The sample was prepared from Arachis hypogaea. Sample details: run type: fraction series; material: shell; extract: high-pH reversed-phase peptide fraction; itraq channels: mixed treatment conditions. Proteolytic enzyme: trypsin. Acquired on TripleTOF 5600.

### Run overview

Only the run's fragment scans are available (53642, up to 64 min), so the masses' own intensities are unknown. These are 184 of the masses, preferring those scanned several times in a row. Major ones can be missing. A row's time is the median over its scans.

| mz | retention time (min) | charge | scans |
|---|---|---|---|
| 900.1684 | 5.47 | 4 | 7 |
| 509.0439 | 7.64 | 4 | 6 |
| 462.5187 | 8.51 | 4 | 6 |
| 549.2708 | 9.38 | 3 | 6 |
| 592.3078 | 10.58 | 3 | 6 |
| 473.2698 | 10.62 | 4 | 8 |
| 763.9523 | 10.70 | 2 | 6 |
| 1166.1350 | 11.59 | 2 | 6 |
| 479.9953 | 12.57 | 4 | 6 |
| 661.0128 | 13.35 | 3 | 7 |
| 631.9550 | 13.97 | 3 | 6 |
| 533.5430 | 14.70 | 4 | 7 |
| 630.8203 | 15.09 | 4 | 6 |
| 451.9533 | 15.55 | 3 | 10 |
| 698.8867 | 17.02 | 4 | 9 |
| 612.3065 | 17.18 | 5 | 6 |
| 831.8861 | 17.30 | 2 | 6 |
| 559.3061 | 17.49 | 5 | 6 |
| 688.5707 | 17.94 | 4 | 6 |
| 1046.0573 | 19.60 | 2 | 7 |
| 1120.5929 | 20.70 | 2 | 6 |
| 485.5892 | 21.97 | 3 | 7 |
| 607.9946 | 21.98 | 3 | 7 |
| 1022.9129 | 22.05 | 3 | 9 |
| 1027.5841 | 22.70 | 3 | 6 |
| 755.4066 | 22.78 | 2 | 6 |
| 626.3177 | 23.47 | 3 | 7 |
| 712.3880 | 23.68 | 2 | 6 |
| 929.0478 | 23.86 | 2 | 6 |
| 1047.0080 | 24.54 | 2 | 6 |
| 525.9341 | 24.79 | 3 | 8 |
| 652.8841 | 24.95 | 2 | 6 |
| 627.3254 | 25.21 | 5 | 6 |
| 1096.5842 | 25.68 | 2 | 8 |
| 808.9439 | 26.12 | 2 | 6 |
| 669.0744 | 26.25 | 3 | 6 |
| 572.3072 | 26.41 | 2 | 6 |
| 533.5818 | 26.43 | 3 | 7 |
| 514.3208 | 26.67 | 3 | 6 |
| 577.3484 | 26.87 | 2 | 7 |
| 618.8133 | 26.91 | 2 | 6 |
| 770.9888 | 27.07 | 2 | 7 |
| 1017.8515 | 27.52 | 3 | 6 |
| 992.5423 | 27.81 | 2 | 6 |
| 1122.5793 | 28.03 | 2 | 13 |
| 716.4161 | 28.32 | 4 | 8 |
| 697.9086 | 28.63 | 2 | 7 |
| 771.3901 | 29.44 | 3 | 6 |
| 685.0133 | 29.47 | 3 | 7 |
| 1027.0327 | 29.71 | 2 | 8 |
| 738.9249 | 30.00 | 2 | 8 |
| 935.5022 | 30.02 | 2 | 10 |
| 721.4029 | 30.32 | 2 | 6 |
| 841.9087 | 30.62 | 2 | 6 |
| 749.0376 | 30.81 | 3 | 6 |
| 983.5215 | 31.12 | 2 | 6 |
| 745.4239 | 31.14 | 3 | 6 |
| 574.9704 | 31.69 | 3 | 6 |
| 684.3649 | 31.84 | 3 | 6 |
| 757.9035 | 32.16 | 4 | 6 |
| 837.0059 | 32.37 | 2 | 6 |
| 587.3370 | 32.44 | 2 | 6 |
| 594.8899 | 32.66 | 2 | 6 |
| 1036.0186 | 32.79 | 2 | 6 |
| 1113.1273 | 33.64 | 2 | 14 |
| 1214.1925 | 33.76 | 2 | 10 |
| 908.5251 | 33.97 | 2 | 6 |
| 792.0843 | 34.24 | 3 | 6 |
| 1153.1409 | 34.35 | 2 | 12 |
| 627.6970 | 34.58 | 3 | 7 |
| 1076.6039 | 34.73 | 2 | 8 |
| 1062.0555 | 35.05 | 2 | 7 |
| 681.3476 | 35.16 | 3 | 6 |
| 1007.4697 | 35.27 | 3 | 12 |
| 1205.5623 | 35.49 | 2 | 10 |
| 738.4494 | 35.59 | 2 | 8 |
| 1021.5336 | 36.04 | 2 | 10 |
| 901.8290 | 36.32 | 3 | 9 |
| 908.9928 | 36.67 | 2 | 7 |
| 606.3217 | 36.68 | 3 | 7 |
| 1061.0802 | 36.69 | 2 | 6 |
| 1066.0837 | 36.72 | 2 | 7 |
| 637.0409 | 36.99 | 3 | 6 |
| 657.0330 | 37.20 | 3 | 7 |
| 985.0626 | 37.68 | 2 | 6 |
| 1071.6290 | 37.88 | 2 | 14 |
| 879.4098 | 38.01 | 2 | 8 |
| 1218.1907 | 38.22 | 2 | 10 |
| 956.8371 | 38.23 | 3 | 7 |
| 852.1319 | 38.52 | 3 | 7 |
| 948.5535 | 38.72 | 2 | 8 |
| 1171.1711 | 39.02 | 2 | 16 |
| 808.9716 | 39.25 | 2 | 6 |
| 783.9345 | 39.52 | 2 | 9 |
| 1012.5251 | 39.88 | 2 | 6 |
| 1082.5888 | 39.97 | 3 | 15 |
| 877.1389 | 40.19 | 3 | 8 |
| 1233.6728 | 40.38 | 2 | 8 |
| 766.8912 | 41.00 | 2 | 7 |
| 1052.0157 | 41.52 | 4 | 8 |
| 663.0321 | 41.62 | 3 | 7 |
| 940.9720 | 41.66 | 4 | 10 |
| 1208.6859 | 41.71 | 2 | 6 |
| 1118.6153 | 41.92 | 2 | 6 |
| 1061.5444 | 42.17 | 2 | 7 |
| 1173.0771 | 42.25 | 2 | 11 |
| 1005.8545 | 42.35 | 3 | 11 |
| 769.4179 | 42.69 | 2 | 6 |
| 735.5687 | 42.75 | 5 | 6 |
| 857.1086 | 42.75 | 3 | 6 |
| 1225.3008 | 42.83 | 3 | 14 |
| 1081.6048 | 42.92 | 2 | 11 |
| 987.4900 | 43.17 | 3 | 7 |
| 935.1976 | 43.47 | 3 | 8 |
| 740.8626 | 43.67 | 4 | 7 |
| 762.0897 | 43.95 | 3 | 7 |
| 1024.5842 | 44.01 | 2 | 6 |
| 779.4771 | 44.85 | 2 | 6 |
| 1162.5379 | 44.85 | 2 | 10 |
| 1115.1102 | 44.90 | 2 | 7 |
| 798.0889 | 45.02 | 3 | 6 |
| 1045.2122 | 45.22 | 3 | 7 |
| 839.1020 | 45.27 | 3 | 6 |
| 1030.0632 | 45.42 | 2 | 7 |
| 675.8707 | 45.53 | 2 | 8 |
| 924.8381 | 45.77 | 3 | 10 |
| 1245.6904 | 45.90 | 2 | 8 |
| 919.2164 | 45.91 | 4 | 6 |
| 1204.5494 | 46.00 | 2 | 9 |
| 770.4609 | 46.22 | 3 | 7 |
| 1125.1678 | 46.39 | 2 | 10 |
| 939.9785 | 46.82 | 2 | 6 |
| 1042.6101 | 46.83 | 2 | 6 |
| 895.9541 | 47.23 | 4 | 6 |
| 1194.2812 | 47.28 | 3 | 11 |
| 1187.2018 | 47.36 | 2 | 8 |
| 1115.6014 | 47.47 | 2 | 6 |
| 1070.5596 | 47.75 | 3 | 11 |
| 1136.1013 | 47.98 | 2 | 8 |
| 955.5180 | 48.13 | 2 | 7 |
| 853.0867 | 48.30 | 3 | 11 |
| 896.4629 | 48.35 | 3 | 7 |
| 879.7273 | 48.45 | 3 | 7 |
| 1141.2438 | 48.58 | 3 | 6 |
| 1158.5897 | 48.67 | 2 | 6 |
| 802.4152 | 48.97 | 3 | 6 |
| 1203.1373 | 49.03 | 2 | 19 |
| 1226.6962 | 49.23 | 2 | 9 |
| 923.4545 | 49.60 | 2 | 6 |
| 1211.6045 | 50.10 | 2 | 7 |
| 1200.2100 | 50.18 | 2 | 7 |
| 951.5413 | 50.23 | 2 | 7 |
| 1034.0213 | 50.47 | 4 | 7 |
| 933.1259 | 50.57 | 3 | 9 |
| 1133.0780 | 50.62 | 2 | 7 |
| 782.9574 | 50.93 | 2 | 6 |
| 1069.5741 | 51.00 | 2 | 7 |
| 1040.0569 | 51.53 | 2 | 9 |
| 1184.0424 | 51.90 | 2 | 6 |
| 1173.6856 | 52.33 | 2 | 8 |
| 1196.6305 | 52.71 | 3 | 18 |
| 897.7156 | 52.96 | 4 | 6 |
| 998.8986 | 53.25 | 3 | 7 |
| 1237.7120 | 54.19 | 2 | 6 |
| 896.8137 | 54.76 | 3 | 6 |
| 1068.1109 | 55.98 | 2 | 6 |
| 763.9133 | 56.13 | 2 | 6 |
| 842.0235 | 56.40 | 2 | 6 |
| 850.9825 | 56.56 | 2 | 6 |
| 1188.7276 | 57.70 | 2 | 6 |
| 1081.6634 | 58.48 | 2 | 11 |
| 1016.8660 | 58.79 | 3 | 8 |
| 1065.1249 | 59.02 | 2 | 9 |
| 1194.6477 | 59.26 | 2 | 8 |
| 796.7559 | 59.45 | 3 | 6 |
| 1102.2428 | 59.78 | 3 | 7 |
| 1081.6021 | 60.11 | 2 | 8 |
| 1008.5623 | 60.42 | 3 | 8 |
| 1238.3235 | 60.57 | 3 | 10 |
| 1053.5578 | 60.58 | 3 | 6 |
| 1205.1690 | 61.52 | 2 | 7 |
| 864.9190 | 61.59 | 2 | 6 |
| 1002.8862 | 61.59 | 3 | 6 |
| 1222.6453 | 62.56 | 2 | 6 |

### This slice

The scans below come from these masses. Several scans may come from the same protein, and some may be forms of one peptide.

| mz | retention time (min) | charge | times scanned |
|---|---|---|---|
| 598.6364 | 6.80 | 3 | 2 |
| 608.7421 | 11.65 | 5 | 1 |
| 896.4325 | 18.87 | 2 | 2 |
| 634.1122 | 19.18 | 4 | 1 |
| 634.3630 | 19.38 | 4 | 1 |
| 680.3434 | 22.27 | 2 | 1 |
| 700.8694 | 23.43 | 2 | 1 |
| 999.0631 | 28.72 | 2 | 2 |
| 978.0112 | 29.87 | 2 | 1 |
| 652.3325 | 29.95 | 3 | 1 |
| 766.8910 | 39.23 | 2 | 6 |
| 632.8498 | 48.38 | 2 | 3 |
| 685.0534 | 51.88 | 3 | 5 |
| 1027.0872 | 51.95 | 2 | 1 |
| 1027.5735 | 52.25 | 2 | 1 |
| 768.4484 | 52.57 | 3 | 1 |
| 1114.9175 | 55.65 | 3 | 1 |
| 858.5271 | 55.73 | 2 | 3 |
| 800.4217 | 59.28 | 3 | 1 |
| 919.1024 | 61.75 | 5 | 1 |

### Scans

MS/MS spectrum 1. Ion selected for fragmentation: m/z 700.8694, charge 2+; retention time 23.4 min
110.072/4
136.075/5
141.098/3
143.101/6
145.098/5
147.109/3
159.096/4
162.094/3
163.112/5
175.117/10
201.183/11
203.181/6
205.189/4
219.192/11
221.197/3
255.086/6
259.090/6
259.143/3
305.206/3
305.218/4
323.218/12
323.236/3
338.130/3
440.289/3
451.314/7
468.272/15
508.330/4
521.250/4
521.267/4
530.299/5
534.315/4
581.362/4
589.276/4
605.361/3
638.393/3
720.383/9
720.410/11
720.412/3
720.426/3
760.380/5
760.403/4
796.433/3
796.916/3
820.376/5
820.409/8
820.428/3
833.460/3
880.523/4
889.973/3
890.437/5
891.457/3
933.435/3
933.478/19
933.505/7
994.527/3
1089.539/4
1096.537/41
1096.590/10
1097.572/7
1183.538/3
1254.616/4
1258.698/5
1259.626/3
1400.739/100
Leading candidate: [iTRAQ8plex]-YLGLENMTR (high)
Fragment matches:
ion	m/z
y1 +R	175.117
y4 +NMT	521.250
y7 +GLE	820.409
y8 +L	933.478
b1 +[iTRAQ8plex]-Y	468.272
b2 +L	581.362
b3 +G	638.393
b5 +LE	880.523
y2-NH3	259.143
a1	440.289
imm(Y)	136.075

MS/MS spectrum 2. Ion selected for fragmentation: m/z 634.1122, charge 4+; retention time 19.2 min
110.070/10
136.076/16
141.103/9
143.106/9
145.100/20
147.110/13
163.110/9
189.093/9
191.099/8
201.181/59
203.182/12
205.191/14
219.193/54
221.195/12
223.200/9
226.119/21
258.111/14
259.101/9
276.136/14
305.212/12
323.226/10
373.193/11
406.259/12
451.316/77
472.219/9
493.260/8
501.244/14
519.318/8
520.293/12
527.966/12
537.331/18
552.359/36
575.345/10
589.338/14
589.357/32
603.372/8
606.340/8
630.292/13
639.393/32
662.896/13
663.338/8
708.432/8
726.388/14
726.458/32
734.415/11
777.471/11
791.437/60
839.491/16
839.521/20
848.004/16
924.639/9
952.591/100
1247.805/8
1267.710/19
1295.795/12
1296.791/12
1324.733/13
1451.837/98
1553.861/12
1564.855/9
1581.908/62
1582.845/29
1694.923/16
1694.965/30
Leading candidate: [iTRAQ8plex]-TNK[iTRAQ8plex]PQFQEIISSTK[iTRAQ8plex] (high)
Fragment matches:
ion	m/z
y1 +K[iTRAQ8plex]	451.316
y2 +T	552.359
y3 +S	639.393
y5 +IS	839.521
b1 +[iTRAQ8plex]-T	406.259
b2 +N	520.293
b3 +K[iTRAQ8plex]	952.591
b5++ +PQ	589.357
b6++ +F	662.896
b8 +QE	1581.908
b8++	791.437
b9 +I	1694.965
b9++	848.004
y4-H2O	708.432
y10-NH3++	734.415
b8-NH3	1564.855
b9-NH3++	839.491
internal PQ	226.119
internal PQFQ	501.244
intact tag	305.212

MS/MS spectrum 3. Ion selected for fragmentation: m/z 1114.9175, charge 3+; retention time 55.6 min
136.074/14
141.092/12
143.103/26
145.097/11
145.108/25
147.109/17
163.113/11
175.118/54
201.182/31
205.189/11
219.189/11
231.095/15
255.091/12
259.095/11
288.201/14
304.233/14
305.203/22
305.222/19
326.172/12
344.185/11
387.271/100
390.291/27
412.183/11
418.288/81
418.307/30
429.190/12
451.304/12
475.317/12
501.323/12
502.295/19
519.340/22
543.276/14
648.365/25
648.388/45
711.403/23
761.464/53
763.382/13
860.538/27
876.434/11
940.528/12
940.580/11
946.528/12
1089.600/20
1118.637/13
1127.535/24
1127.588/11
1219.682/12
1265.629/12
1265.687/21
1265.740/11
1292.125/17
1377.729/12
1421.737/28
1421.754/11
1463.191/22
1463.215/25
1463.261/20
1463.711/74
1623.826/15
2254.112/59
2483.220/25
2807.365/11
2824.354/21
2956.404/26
Leading candidate: [iTRAQ8plex]-ITELVNDTLASEESDRFTALTTEDVLR (high)
Fragment matches:
ion	m/z
y1 +R	175.118
y2 +L	288.201
y3 +V	387.271
y4 +D	502.295
y8	946.528
y11 +FTA	1265.687
y12 +R	1421.754
y12++	711.403
y14 +SD	1623.826
y20	2254.112
y22 +ND	2483.220
y25 +ELV	2824.354
y26++ +T	1463.215
b1 +[iTRAQ8plex]-I	418.288
b2 +T	519.340
b3 +E	648.388
b4 +L	761.464
b5 +V	860.538
b7 +ND	1089.600
b24	2956.404
y25-NH3	2807.365
internal TE	231.095
y26++ isotope	1463.711

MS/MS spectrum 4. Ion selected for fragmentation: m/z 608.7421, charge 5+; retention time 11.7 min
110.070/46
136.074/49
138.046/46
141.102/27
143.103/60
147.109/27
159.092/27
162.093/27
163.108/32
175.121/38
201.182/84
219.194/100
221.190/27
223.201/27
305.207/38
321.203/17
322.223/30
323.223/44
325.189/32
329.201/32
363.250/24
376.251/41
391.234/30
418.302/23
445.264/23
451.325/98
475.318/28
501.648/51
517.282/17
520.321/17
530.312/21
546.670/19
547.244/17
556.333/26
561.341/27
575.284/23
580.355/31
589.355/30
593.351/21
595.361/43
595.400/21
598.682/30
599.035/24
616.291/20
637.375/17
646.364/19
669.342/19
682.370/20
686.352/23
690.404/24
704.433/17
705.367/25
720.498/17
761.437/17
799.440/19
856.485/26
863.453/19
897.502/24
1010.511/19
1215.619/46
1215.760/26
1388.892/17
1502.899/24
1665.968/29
Leading candidate: [iTRAQ8plex]-RLDGK[iTRAQ8plex]PLNYQPPPVSSSGSK[iTRAQ8plex] (fairly high)
Fragment matches:
ion	m/z
y1 +K[iTRAQ8plex]	451.325
y3 +GS	595.361
b7	1388.892
b8 +N	1502.899
b8+++	501.648
b9 +Y	1665.968
b10++ +Q	897.502
b10+++	598.682
imm(Y)	136.074
intact tag	305.207

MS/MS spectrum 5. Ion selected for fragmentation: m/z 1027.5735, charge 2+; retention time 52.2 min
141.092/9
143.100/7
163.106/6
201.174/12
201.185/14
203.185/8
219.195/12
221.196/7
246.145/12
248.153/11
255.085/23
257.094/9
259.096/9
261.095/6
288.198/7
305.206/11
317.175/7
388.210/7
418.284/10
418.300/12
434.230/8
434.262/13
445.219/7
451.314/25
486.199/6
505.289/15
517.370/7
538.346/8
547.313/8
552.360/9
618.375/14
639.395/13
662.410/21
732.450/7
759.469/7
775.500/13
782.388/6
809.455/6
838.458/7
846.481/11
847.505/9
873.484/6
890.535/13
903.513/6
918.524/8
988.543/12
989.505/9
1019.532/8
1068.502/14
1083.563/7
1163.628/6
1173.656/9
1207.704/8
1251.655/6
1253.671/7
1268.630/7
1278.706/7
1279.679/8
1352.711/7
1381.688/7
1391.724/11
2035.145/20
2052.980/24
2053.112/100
Leading candidate: [iTRAQ8plex]-EAIIDGLFDLPNK[iTRAQ8plex] selected as M+1 (high)
Fragment matches:
ion	m/z
y1 +K[iTRAQ8plex]	451.314
y3 +PN	662.410
y4 +L	775.500
y5 +D	890.535
y8 +GLF	1207.704
b1 +[iTRAQ8plex]-E	434.262
b2 +A	505.289
b3 +I	618.375
b5 +ID	846.481
b6 +G	903.513
b9 +LFD	1278.706
y5-NH3	873.484

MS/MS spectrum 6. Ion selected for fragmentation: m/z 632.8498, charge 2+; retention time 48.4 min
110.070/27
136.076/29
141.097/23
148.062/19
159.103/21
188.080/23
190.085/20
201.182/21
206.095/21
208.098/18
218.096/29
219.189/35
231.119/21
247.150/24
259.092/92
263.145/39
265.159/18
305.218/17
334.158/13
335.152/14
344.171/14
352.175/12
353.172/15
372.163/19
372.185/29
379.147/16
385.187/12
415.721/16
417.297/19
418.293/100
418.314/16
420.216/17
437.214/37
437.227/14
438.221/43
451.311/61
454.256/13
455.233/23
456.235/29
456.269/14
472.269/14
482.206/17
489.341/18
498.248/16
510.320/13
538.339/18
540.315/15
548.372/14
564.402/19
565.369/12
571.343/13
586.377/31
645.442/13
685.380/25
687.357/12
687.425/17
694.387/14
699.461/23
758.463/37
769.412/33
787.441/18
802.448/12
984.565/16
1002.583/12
Leading candidate: [iTRAQ8plex]-LPALTDSML (fairly high)
Fragment matches:
ion	m/z
y2 +ML	263.145
b1 +[iTRAQ8plex]-L	418.293
b3 +PA	586.377
b4 +L	699.461
b7 +TDS	1002.583
b7-H2O	984.565

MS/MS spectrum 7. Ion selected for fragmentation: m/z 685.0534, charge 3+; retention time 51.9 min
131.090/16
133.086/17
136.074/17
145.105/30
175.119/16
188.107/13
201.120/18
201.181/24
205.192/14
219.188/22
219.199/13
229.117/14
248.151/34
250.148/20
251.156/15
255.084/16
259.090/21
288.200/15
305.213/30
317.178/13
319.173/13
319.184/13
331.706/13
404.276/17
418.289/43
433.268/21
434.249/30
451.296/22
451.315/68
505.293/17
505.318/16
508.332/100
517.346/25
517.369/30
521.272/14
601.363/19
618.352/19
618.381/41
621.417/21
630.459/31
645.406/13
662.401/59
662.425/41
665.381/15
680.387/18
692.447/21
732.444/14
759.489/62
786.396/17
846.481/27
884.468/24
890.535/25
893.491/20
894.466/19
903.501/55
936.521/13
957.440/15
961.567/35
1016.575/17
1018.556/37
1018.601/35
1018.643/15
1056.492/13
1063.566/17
Leading candidate: [iTRAQ8plex]-EAIIDGLFDLPNK[iTRAQ8plex] (high)
Fragment matches:
ion	m/z
y1 +K[iTRAQ8plex]	451.315
y3 +PN	662.425
y3++	331.706
y5 +DL	890.535
b1 +[iTRAQ8plex]-E	434.249
b2 +A	505.293
b3 +I	618.381
b5 +ID	846.481
b6 +G	903.501
b7 +L	1016.575
intact tag	305.213

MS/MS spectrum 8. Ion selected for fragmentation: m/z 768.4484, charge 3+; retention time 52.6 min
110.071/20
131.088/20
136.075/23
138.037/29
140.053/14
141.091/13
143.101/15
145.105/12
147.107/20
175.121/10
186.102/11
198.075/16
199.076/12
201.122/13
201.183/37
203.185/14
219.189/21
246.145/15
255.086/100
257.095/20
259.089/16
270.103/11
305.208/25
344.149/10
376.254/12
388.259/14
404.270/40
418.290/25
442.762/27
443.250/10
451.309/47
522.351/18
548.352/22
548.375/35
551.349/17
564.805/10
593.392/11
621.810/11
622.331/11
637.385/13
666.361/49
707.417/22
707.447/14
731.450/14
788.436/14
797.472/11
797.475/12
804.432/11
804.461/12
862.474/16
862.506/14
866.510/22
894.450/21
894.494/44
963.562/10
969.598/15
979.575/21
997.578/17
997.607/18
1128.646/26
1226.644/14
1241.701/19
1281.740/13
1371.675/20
Leading candidate: [iTRAQ8plex]-LLHESLMLVTSLNPK[iTRAQ8plex] (high)
Fragment matches:
ion	m/z
y1 +K[iTRAQ8plex]	451.309
y2 +P	548.375
y4++ +LN	388.259
y6 +TS	963.562
b1 +[iTRAQ8plex]-L	418.290
b4 +LHE	797.475
b5++ +S	442.762
b6 +L	997.607
b7 +M	1128.646
b8 +L	1241.701
b5-H2O	866.510
b6-H2O	979.575
a6	969.598
imm(H)	110.071

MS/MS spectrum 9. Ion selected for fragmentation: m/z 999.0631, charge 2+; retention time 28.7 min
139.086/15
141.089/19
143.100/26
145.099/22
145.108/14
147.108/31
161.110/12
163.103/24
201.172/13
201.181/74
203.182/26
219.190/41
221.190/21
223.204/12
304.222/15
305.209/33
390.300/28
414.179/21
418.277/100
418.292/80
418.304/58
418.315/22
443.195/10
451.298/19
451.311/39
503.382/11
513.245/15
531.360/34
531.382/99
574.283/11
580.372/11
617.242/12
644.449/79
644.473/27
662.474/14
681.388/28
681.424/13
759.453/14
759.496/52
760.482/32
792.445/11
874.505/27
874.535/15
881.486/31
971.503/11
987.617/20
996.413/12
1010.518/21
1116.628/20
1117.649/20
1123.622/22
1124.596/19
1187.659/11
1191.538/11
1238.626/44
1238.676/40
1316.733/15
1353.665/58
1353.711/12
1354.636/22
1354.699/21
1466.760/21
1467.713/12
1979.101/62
Leading candidate: [iTRAQ8plex]-LLLN[Deamidated]DLEAETEK[iTRAQ8plex] (high)
Fragment matches:
ion	m/z
y1 +K[iTRAQ8plex]	451.311
y2 +E	580.372
y5 +AET	881.486
y6 +E	1010.518
y7 +L	1123.622
y8 +D	1238.626
y9 +N[Deamidated]	1353.665
y10 +L	1466.760
b1 +[iTRAQ8plex]-L	418.292
b2 +L	531.382
b3 +L	644.473
b4 +N[Deamidated]	759.496
b5 +D	874.505
b6 +L	987.617
b7 +E	1116.628
b8 +A	1187.659
b9 +E	1316.733
y4-H2O	792.445
a1	390.300
a2	503.382

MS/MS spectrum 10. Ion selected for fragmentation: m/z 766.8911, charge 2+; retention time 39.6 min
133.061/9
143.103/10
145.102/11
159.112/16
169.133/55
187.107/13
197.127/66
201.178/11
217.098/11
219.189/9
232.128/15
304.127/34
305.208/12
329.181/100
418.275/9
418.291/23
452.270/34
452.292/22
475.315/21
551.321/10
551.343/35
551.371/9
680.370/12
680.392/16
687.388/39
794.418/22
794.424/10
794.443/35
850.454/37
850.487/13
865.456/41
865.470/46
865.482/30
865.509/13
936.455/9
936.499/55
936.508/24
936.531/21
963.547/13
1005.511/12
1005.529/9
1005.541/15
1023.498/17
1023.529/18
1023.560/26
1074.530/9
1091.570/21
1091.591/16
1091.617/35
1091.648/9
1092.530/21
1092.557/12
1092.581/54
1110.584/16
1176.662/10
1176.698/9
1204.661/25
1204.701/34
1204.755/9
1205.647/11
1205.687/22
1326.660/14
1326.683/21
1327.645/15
Leading candidate: [iTRAQ8plex]-FVENAASSFSVA (high)
Fragment matches:
ion	m/z
b2 +[iTRAQ8plex]-FV	551.343
b3 +E	680.392
b4 +N	794.443
b5 +A	865.470
b6 +A	936.508
b7 +S	1023.529
b8 +S	1110.584
b7-H2O	1005.529
b8-H2O	1092.557
b10-H2O	1326.660
b10-NH3	1327.645

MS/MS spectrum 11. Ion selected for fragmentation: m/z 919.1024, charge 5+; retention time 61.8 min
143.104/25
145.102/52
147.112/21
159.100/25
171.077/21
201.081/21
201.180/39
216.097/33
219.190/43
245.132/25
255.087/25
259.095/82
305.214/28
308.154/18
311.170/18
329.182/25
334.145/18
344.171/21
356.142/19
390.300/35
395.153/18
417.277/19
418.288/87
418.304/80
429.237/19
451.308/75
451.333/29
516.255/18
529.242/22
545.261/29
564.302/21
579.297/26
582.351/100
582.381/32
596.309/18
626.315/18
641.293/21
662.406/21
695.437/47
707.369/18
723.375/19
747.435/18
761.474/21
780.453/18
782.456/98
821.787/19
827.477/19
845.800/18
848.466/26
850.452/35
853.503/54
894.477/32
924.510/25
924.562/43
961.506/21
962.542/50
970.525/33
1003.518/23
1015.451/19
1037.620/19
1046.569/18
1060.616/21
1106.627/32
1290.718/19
Leading candidate: [iTRAQ8plex]-LPFVTAENK[iTRAQ8plex]FEALAAHDAFVETSGALNTIAASLMK[iTRAQ8plex] selected as M+1 (low); [iTRAQ8plex]-LPFVTAEN[Deamidated]K[iTRAQ8plex]FEALAAHDAFVETSGALNTIAASLMK[iTRAQ8plex] (very low); [iTRAQ8plex]-LPFVTAENK[iTRAQ8plex]FEALAAHDAFVETSGALN[Deamidated]TIAASLMK[iTRAQ8plex] (very low)
Fragment matches (first sequence):
ion	m/z
y1 +K[iTRAQ8plex]	451.308
y2 +M	582.351
y3 +L	695.437
y4 +S	782.456
y5 +A	853.503
y6 +A	924.562
y7 +I	1037.620
y12++	747.435
b1 +[iTRAQ8plex]-L	418.304
b3 +PF	662.406
b4 +V	761.474
b17+++	821.787
b19+++ +AF	894.477
b21+++ +VE	970.525
a1	390.300
internal SGA	216.097
internal K[iTRAQ8plex]FEA	780.453

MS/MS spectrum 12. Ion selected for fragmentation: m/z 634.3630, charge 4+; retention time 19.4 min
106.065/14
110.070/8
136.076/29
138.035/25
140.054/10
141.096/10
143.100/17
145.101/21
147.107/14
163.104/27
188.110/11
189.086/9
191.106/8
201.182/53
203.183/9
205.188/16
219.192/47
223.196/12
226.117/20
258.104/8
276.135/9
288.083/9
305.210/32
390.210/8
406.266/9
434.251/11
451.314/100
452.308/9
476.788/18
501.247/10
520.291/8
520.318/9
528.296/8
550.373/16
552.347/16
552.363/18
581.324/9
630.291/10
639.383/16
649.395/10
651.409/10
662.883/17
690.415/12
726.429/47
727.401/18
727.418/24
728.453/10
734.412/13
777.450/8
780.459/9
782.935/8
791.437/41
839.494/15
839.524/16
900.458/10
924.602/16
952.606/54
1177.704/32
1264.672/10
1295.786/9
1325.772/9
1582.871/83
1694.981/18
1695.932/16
Compared with scan 2, this peptide measures about 1.00 Da heavier. Shared peaks include that scan's b1, y1, y2 and y5. Shifted by that mass: that scan's b9 to 1695.932.
Leading candidate: [iTRAQ8plex]-TN[Deamidated]K[iTRAQ8plex]PQFQEIISSTK[iTRAQ8plex] (medium); [iTRAQ8plex]-TNK[iTRAQ8plex]PQFQ[Deamidated]EIISSTK[iTRAQ8plex] (very low); [iTRAQ8plex]-TNK[iTRAQ8plex]PQFQEIISSTK[iTRAQ8plex] selected as M+1 (very low)
Fragment matches (first sequence):
ion	m/z
y1 +K[iTRAQ8plex]	451.314
y2 +T	552.363
y4 +SS	726.429
y5 +I	839.524
y6 +I	952.606
y11++	791.437
b1 +[iTRAQ8plex]-T	406.266
b6	1325.772
b7++ +Q	727.418
b8 +E	1582.871
b9 +I	1695.932
y10-NH3++	734.412
b8-H2O++	782.935
internal PQFQ	501.247
internal PQFQE	630.291

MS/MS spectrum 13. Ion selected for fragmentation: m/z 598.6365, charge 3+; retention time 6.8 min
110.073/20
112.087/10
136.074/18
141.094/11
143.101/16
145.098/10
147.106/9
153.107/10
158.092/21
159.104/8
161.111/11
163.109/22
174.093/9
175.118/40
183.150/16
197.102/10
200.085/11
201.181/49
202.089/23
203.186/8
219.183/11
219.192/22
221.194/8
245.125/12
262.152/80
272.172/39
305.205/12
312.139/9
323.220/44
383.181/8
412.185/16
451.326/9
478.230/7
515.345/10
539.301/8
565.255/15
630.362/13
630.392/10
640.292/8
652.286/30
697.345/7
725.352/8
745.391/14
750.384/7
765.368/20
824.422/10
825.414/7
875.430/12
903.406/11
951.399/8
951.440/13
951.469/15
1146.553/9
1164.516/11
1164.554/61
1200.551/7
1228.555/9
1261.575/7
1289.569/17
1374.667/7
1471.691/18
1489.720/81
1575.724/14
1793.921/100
Leading candidate: [iTRAQ8plex]-PIDGRGEISSSESR (high)
Fragment matches:
ion	m/z
y1 +R	175.118
y2 +S	262.152
y4 +SE	478.230
y5 +S	565.255
y6 +S	652.286
y7 +I	765.368
y7++	383.181
y9 +GE	951.440
y11 +GR	1164.554
y12++ +D	640.292
b2 +[iTRAQ8plex]-PI	515.345
b3 +D	630.362
y1-NH3	158.092
y2-NH3	245.125
y11-H2O	1146.553
y12-H2O	1261.575
y13-H2O	1374.667
parent	1793.921
imm(R-NH3)	112.087

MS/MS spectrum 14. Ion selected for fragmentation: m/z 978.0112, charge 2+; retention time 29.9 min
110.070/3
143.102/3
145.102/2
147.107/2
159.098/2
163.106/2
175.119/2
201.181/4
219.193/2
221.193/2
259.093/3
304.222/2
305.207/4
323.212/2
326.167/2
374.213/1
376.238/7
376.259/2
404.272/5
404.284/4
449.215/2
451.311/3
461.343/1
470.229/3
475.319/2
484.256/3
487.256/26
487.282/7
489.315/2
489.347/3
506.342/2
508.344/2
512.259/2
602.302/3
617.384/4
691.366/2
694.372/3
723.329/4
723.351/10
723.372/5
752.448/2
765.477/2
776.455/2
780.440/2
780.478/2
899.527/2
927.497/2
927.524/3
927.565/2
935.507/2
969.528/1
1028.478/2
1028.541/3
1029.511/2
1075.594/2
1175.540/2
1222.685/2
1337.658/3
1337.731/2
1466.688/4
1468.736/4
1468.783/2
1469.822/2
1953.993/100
Leading candidate: [iTRAQ8plex]-ALQYFPTVEDPNTR (fairly high)
Fragment matches:
ion	m/z
y1 +R	175.119
y4 +PNT	487.256
y12	1466.688
b3 +[iTRAQ8plex]-ALQ	617.384
b5 +YF	927.524
b10	1468.783
y4-NH3	470.229
a2	461.343
a5	899.527

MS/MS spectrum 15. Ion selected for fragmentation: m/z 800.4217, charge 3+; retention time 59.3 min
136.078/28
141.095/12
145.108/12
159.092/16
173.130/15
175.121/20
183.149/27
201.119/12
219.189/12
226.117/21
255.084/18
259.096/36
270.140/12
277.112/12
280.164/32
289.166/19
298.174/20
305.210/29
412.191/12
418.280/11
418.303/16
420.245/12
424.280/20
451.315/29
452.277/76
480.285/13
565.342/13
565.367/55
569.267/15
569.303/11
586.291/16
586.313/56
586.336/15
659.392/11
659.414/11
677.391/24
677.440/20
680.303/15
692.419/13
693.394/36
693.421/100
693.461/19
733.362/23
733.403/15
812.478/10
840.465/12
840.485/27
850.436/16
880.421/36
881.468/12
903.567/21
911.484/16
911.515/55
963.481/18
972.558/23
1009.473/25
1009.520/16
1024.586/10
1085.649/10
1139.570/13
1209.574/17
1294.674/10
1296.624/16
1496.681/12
Leading candidate: [iTRAQ8plex]-FLQPISISAEEFFPQWR (high)
Fragment matches:
ion	m/z
y1 +R	175.121
y4 +PQW	586.313
y7 +EFF	1009.473
y9 +AE	1209.574
y10 +S	1296.624
b1 +[iTRAQ8plex]-F	452.277
b2 +L	565.367
b3 +Q	693.421
b5 +PI	903.567
b7-H2O	1085.649
a1	424.280
imm(W)	159.092

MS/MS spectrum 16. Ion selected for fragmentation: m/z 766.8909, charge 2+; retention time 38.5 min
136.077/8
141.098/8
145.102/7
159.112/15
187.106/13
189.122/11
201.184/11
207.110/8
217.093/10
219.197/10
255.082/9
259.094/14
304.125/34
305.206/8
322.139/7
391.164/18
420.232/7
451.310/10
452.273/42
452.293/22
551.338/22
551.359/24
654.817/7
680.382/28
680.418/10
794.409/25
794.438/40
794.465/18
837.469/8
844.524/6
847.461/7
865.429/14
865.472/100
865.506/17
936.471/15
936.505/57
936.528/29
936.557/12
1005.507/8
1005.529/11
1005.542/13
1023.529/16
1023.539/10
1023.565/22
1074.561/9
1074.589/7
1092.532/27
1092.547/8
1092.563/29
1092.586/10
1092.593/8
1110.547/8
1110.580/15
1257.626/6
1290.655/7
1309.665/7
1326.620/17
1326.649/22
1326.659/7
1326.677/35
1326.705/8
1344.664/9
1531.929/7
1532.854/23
Same precursor as scan 10. Shared peaks include that scan's b3, b4, b5, b6, b7 and b8.
Leading candidate: [iTRAQ8plex]-FVENAASSFSVA (high)
Fragment matches:
ion	m/z
y2 +VA	189.122
b1 +[iTRAQ8plex]-F	452.273
b2 +V	551.359
b3 +E	680.382
b4 +N	794.438
b5 +A	865.472
b6 +A	936.505
b7 +S	1023.539
b8 +S	1110.580
b9 +F	1257.626
b10 +S	1344.664
b5-H2O	847.461
b7-H2O	1005.529
b8-H2O	1092.563
b10-H2O	1326.659
a5	837.469
internal SSF-H2O	304.125
internal SSF	322.139

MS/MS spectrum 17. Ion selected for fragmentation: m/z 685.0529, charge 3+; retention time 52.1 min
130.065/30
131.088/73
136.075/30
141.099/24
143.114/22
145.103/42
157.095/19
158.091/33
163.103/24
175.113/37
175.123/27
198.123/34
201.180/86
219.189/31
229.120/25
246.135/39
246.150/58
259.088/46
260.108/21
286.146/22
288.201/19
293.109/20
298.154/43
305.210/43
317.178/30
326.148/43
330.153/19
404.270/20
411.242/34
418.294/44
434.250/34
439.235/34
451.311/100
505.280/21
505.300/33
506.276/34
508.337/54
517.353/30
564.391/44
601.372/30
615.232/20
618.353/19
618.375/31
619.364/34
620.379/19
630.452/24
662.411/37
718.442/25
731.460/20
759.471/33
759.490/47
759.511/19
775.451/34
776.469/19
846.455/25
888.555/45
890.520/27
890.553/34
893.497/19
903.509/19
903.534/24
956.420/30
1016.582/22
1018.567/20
Same precursor as scan 7 and at about the same time. The peaks in common include scan 7's b1, b2, b3, b6, b7, y1, y3 and y5.
Leading candidate: [iTRAQ8plex]-EAIIDGLFDLPNK[iTRAQ8plex] (high)
Fragment matches:
ion	m/z
y1 +K[iTRAQ8plex]	451.311
y3 +PN	662.411
y5 +DL	890.520
b1 +[iTRAQ8plex]-E	434.250
b2 +A	505.300
b3 +I	618.375
b4 +I	731.460
b6 +DG	903.509
b7 +L	1016.582
intact tag	305.210

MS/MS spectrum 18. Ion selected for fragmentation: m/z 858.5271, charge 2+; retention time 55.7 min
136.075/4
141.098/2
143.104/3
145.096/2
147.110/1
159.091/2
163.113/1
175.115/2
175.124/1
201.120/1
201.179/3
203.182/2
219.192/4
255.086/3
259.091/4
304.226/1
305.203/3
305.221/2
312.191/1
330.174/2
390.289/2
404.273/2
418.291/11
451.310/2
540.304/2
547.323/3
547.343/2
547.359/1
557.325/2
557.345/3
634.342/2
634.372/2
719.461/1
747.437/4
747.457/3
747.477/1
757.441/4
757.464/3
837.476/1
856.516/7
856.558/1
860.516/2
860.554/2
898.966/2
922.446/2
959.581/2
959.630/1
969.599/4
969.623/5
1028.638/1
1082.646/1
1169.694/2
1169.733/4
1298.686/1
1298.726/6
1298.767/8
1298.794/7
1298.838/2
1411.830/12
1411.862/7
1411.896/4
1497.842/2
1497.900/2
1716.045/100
Leading candidate: [iTRAQ8plex]-IESILVSLPLTAR (high)
Fragment matches:
ion	m/z
y5	557.345
y7 +SL	757.464
y8 +V	856.516
y9 +L	969.599
y11 +SI	1169.733
y12 +E	1298.767
b1 +[iTRAQ8plex]-I	418.291
b2 +E	547.343
b3 +S	634.372
b4 +I	747.457
b5 +L	860.554
y3-NH3	330.174
y5-NH3	540.304
b7-H2O	1028.638
a4	719.461

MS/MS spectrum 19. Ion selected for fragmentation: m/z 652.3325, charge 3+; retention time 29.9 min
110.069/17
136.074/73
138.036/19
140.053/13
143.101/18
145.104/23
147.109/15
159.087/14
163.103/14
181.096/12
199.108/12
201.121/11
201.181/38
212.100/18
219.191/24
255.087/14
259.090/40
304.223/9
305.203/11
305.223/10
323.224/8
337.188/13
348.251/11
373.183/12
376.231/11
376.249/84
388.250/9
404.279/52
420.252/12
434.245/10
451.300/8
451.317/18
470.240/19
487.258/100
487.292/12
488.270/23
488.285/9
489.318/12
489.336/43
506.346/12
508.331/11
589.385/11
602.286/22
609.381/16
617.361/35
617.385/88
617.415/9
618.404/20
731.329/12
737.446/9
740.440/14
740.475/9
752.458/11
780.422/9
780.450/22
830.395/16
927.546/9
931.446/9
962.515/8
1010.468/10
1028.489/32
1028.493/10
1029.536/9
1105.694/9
Leading candidate: [iTRAQ8plex]-ALQYFPTVEDPNTR (high)
Fragment matches:
ion	m/z
y4	487.258
y5 +D	602.286
y6 +E	731.329
y7 +V	830.395
y8 +T	931.446
y9 +P	1028.493
b1 +[iTRAQ8plex]-A	376.249
b2 +L	489.336
b3 +Q	617.385
b4 +Y	780.450
y3-NH3	373.183
y4-NH3	470.240
y9-H2O	1010.468
a1	348.251
a3	589.385
a4	752.458
internal PT-H2O	181.096
internal PT	199.108
internal TV	201.121
internal PN	212.100
imm(Y)	136.074

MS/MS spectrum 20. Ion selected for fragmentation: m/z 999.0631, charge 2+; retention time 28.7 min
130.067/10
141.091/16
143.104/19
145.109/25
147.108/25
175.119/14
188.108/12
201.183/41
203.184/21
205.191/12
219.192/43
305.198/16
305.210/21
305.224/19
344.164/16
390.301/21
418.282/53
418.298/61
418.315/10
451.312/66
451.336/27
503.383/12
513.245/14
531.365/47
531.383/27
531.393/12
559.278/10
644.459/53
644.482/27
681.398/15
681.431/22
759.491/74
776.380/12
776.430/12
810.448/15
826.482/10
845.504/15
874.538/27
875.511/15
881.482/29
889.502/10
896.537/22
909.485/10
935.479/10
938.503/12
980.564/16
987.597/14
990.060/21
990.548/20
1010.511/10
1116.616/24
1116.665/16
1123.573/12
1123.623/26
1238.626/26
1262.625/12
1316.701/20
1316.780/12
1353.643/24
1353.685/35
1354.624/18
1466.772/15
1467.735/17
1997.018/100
Same precursor as scan 9 and at about the same time. The peaks in common include that scan's b6, y1, y5, y6, y7, y8, y9 and y10.
Leading candidate: [iTRAQ8plex]-LLLN[Deamidated]DLEAETEK[iTRAQ8plex] (high)
Fragment matches:
ion	m/z
y1 +K[iTRAQ8plex]	451.312
y3 +TE	681.398
y4 +E	810.448
y5 +A	881.482
y6 +E	1010.511
y7 +L	1123.623
y8 +D	1238.626
y9 +N[Deamidated]	1353.685
y10 +L	1466.772
b1 +[iTRAQ8plex]-L	418.298
b2 +L	531.383
b3 +L	644.459
b4 +N[Deamidated]	759.491
b6 +DL	987.597
b7 +E	1116.665
b9 +AE	1316.701
a1	390.301
a2	503.383
parent-H2O++	990.060
parent-NH3++	990.548
intact tag	305.210

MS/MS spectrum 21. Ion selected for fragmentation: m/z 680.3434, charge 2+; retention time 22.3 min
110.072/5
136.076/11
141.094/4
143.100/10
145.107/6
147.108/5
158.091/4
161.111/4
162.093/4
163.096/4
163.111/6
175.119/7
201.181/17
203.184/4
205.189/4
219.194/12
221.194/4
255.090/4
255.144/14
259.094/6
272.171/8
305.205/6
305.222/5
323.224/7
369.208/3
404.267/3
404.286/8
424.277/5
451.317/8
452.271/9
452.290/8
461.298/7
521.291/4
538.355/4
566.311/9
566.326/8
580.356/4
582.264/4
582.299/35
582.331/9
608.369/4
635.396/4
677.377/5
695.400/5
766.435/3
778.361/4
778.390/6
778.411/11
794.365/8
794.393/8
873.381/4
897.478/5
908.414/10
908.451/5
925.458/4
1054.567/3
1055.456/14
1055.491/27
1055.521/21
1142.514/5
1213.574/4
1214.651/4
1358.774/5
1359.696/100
Leading candidate: [iTRAQ8plex]-FNPDFYPR (high)
Fragment matches:
ion	m/z
y1 +R	175.119
y2 +P	272.171
y4 +FY	582.299
y6 +PD	794.393
y7 +N	908.414
b2 +[iTRAQ8plex]-FN	566.326
b4 +PD	778.411
b5 +F	925.458
y1-NH3	158.091
y2-NH3	255.144
b5-NH3	908.451
a5	897.478
parent	1359.696
imm(Y)	136.076

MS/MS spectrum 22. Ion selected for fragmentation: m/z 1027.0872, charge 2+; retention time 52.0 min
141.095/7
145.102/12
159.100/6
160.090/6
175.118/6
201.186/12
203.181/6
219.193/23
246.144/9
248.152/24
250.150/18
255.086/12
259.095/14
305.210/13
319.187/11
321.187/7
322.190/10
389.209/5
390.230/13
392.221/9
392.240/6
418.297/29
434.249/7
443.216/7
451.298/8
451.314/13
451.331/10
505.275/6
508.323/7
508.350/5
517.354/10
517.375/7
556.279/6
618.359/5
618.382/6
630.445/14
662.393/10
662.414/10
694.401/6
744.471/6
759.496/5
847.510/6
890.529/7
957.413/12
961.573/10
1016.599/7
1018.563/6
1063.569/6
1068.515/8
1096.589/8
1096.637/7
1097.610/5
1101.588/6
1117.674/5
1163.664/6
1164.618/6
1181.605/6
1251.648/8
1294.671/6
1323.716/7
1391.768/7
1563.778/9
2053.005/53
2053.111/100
Leading candidate: [iTRAQ8plex]-IVLEMAGVENALGK[iTRAQ8plex] selected as M+1 (fairly high)
Fragment matches:
ion	m/z
y1 +K[iTRAQ8plex]	451.314
b1 +[iTRAQ8plex]-I	418.297
b2 +V	517.375
b3 +L	630.445
b4 +E	759.496
b5 +M	890.529
b6 +A	961.573
b8 +GV	1117.674
y7-H2O	1016.599

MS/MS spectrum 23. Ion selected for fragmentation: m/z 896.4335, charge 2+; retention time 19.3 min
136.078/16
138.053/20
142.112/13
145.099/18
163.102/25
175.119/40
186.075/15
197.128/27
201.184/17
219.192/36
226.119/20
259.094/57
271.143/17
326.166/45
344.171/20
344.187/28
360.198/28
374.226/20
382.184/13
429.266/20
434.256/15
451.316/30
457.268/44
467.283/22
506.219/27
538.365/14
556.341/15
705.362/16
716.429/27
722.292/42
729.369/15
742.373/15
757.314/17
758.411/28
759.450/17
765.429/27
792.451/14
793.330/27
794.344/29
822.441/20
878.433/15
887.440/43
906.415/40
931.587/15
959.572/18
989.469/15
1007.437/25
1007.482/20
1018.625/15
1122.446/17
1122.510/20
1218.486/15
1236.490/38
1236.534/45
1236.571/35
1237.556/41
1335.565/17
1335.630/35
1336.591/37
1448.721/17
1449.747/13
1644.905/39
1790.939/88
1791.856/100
Leading candidate: ITELVNDTLASEESDR (high)
Fragment matches:
ion	m/z
y1 +R	175.119
y4 +ESD	506.219
y6 +SE	722.292
y7 +A	793.330
y8 +L	906.415
y9 +T	1007.482
y10 +D	1122.510
y11 +N	1236.534
b3 +ITE	344.187
b4 +L	457.268
b5 +V	556.341
y9-H2O	989.469
b2-H2O	197.128
b3-H2O	326.166
parent-H2O++	887.440
parent	1791.856

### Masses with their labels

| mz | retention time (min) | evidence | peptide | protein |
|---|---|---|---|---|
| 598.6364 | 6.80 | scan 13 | [iTRAQ8plex]-PIDGRGEISSSESR | atpA |
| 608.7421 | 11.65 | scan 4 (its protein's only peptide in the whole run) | [iTRAQ8plex]-RLDGK[iTRAQ8plex]PLNYQPPPVSSSGSK[iTRAQ8plex] | Ubiquitin fusion degradation protein (A0A445DNJ2) (rests on one peptide) |
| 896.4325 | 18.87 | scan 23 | ITELVNDTLASEESDR | 3'(2'),5'-bisphosphate nucleotidase (A0A444ZSZ3) |
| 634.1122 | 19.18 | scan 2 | [iTRAQ8plex]-TNK[iTRAQ8plex]PQFQEIISSTK[iTRAQ8plex] | atpA |
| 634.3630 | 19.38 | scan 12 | [iTRAQ8plex]-TN[Deamidated]K[iTRAQ8plex]PQFQEIISSTK[iTRAQ8plex] (modification uncertain) | atpA |
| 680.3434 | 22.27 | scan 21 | [iTRAQ8plex]-FNPDFYPR | coproporphyrinogen oxidase (A0A444YFW7) |
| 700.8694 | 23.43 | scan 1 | [iTRAQ8plex]-YLGLENMTR | AP-2 complex subunit alpha (A0A445BW90) |
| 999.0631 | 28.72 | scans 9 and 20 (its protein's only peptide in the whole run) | [iTRAQ8plex]-LLLN[Deamidated]DLEAETEK[iTRAQ8plex] | Synaptotagmin (A0A445E687) (rests on one peptide) |
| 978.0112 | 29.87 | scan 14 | [iTRAQ8plex]-ALQYFPTVEDPNTR | AP-2 complex subunit alpha (A0A445BW90) |
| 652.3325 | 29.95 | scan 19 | [iTRAQ8plex]-ALQYFPTVEDPNTR | AP-2 complex subunit alpha (A0A445BW90) |
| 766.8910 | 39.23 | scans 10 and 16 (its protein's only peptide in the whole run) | [iTRAQ8plex]-FVENAASSFSVA | 23 kDa subunit of oxygen evolving system of photosystem II (A0A445C3W5) (rests on one peptide) |
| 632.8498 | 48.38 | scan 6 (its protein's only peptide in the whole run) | [iTRAQ8plex]-LPALTDSML | C2 domain-containing protein (A0A445EJ13) (rests on one peptide) |
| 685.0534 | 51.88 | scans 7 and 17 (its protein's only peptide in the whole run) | [iTRAQ8plex]-EAIIDGLFDLPNK[iTRAQ8plex] | glutamine--fructose-6-phosphate transaminase (isomerizing) (A0A445DCM2) (rests on one peptide) |
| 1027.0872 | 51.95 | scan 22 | [iTRAQ8plex]-IVLEMAGVENALGK[iTRAQ8plex] selected as M+1 | - |
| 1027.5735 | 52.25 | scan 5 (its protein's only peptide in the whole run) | [iTRAQ8plex]-EAIIDGLFDLPNK[iTRAQ8plex] selected as M+1 | glutamine--fructose-6-phosphate transaminase (isomerizing) (A0A445DCM2) (rests on one peptide) |
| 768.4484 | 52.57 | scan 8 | [iTRAQ8plex]-LLHESLMLVTSLNPK[iTRAQ8plex] | fumarate hydratase (A0A445ARD2) |
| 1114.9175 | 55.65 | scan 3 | [iTRAQ8plex]-ITELVNDTLASEESDRFTALTTEDVLR | 3'(2'),5'-bisphosphate nucleotidase (A0A444ZSZ3) |
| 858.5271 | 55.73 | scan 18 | [iTRAQ8plex]-IESILVSLPLTAR | coproporphyrinogen oxidase (A0A444YFW7) |
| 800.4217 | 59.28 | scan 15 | [iTRAQ8plex]-FLQPISISAEEFFPQWR | AP-2 complex subunit alpha (A0A445BW90) |
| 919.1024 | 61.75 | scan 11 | [iTRAQ8plex]-LPFVTAENK[iTRAQ8plex]FEALAAHDAFVETSGALNTIAASLMK[iTRAQ8plex] selected as M+1 (only a guess) | fumarate hydratase (A0A445ARD2), if the peptide is right |

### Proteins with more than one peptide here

- Scans 1, 14, 15 and 19: 3 peptides of AP-2 complex subunit alpha (Ahy_A08g039418, A0A445BW90). These scans cover residues 259-272, 339-347 and 867-883 of its 1023 residues.
- Scans 2, 12 and 13: 2 peptides of ATP synthase subunit alpha, chloroplastic (atpA, A0A191UJ70). These scans cover residues 115-128 and 467-480 of its 510 residues.
- Scans 3 and 23: 2 peptides of 3'(2'),5'-bisphosphate nucleotidase (Ahy_B03g062042, A0A444ZSZ3). These scans cover residues 158-184 of its 434 residues.
- Scans 18 and 21: 2 peptides of coproporphyrinogen oxidase (Ahy_B07g088937, A0A444YFW7). These scans cover residues 248-255 and 354-366 of its 393 residues.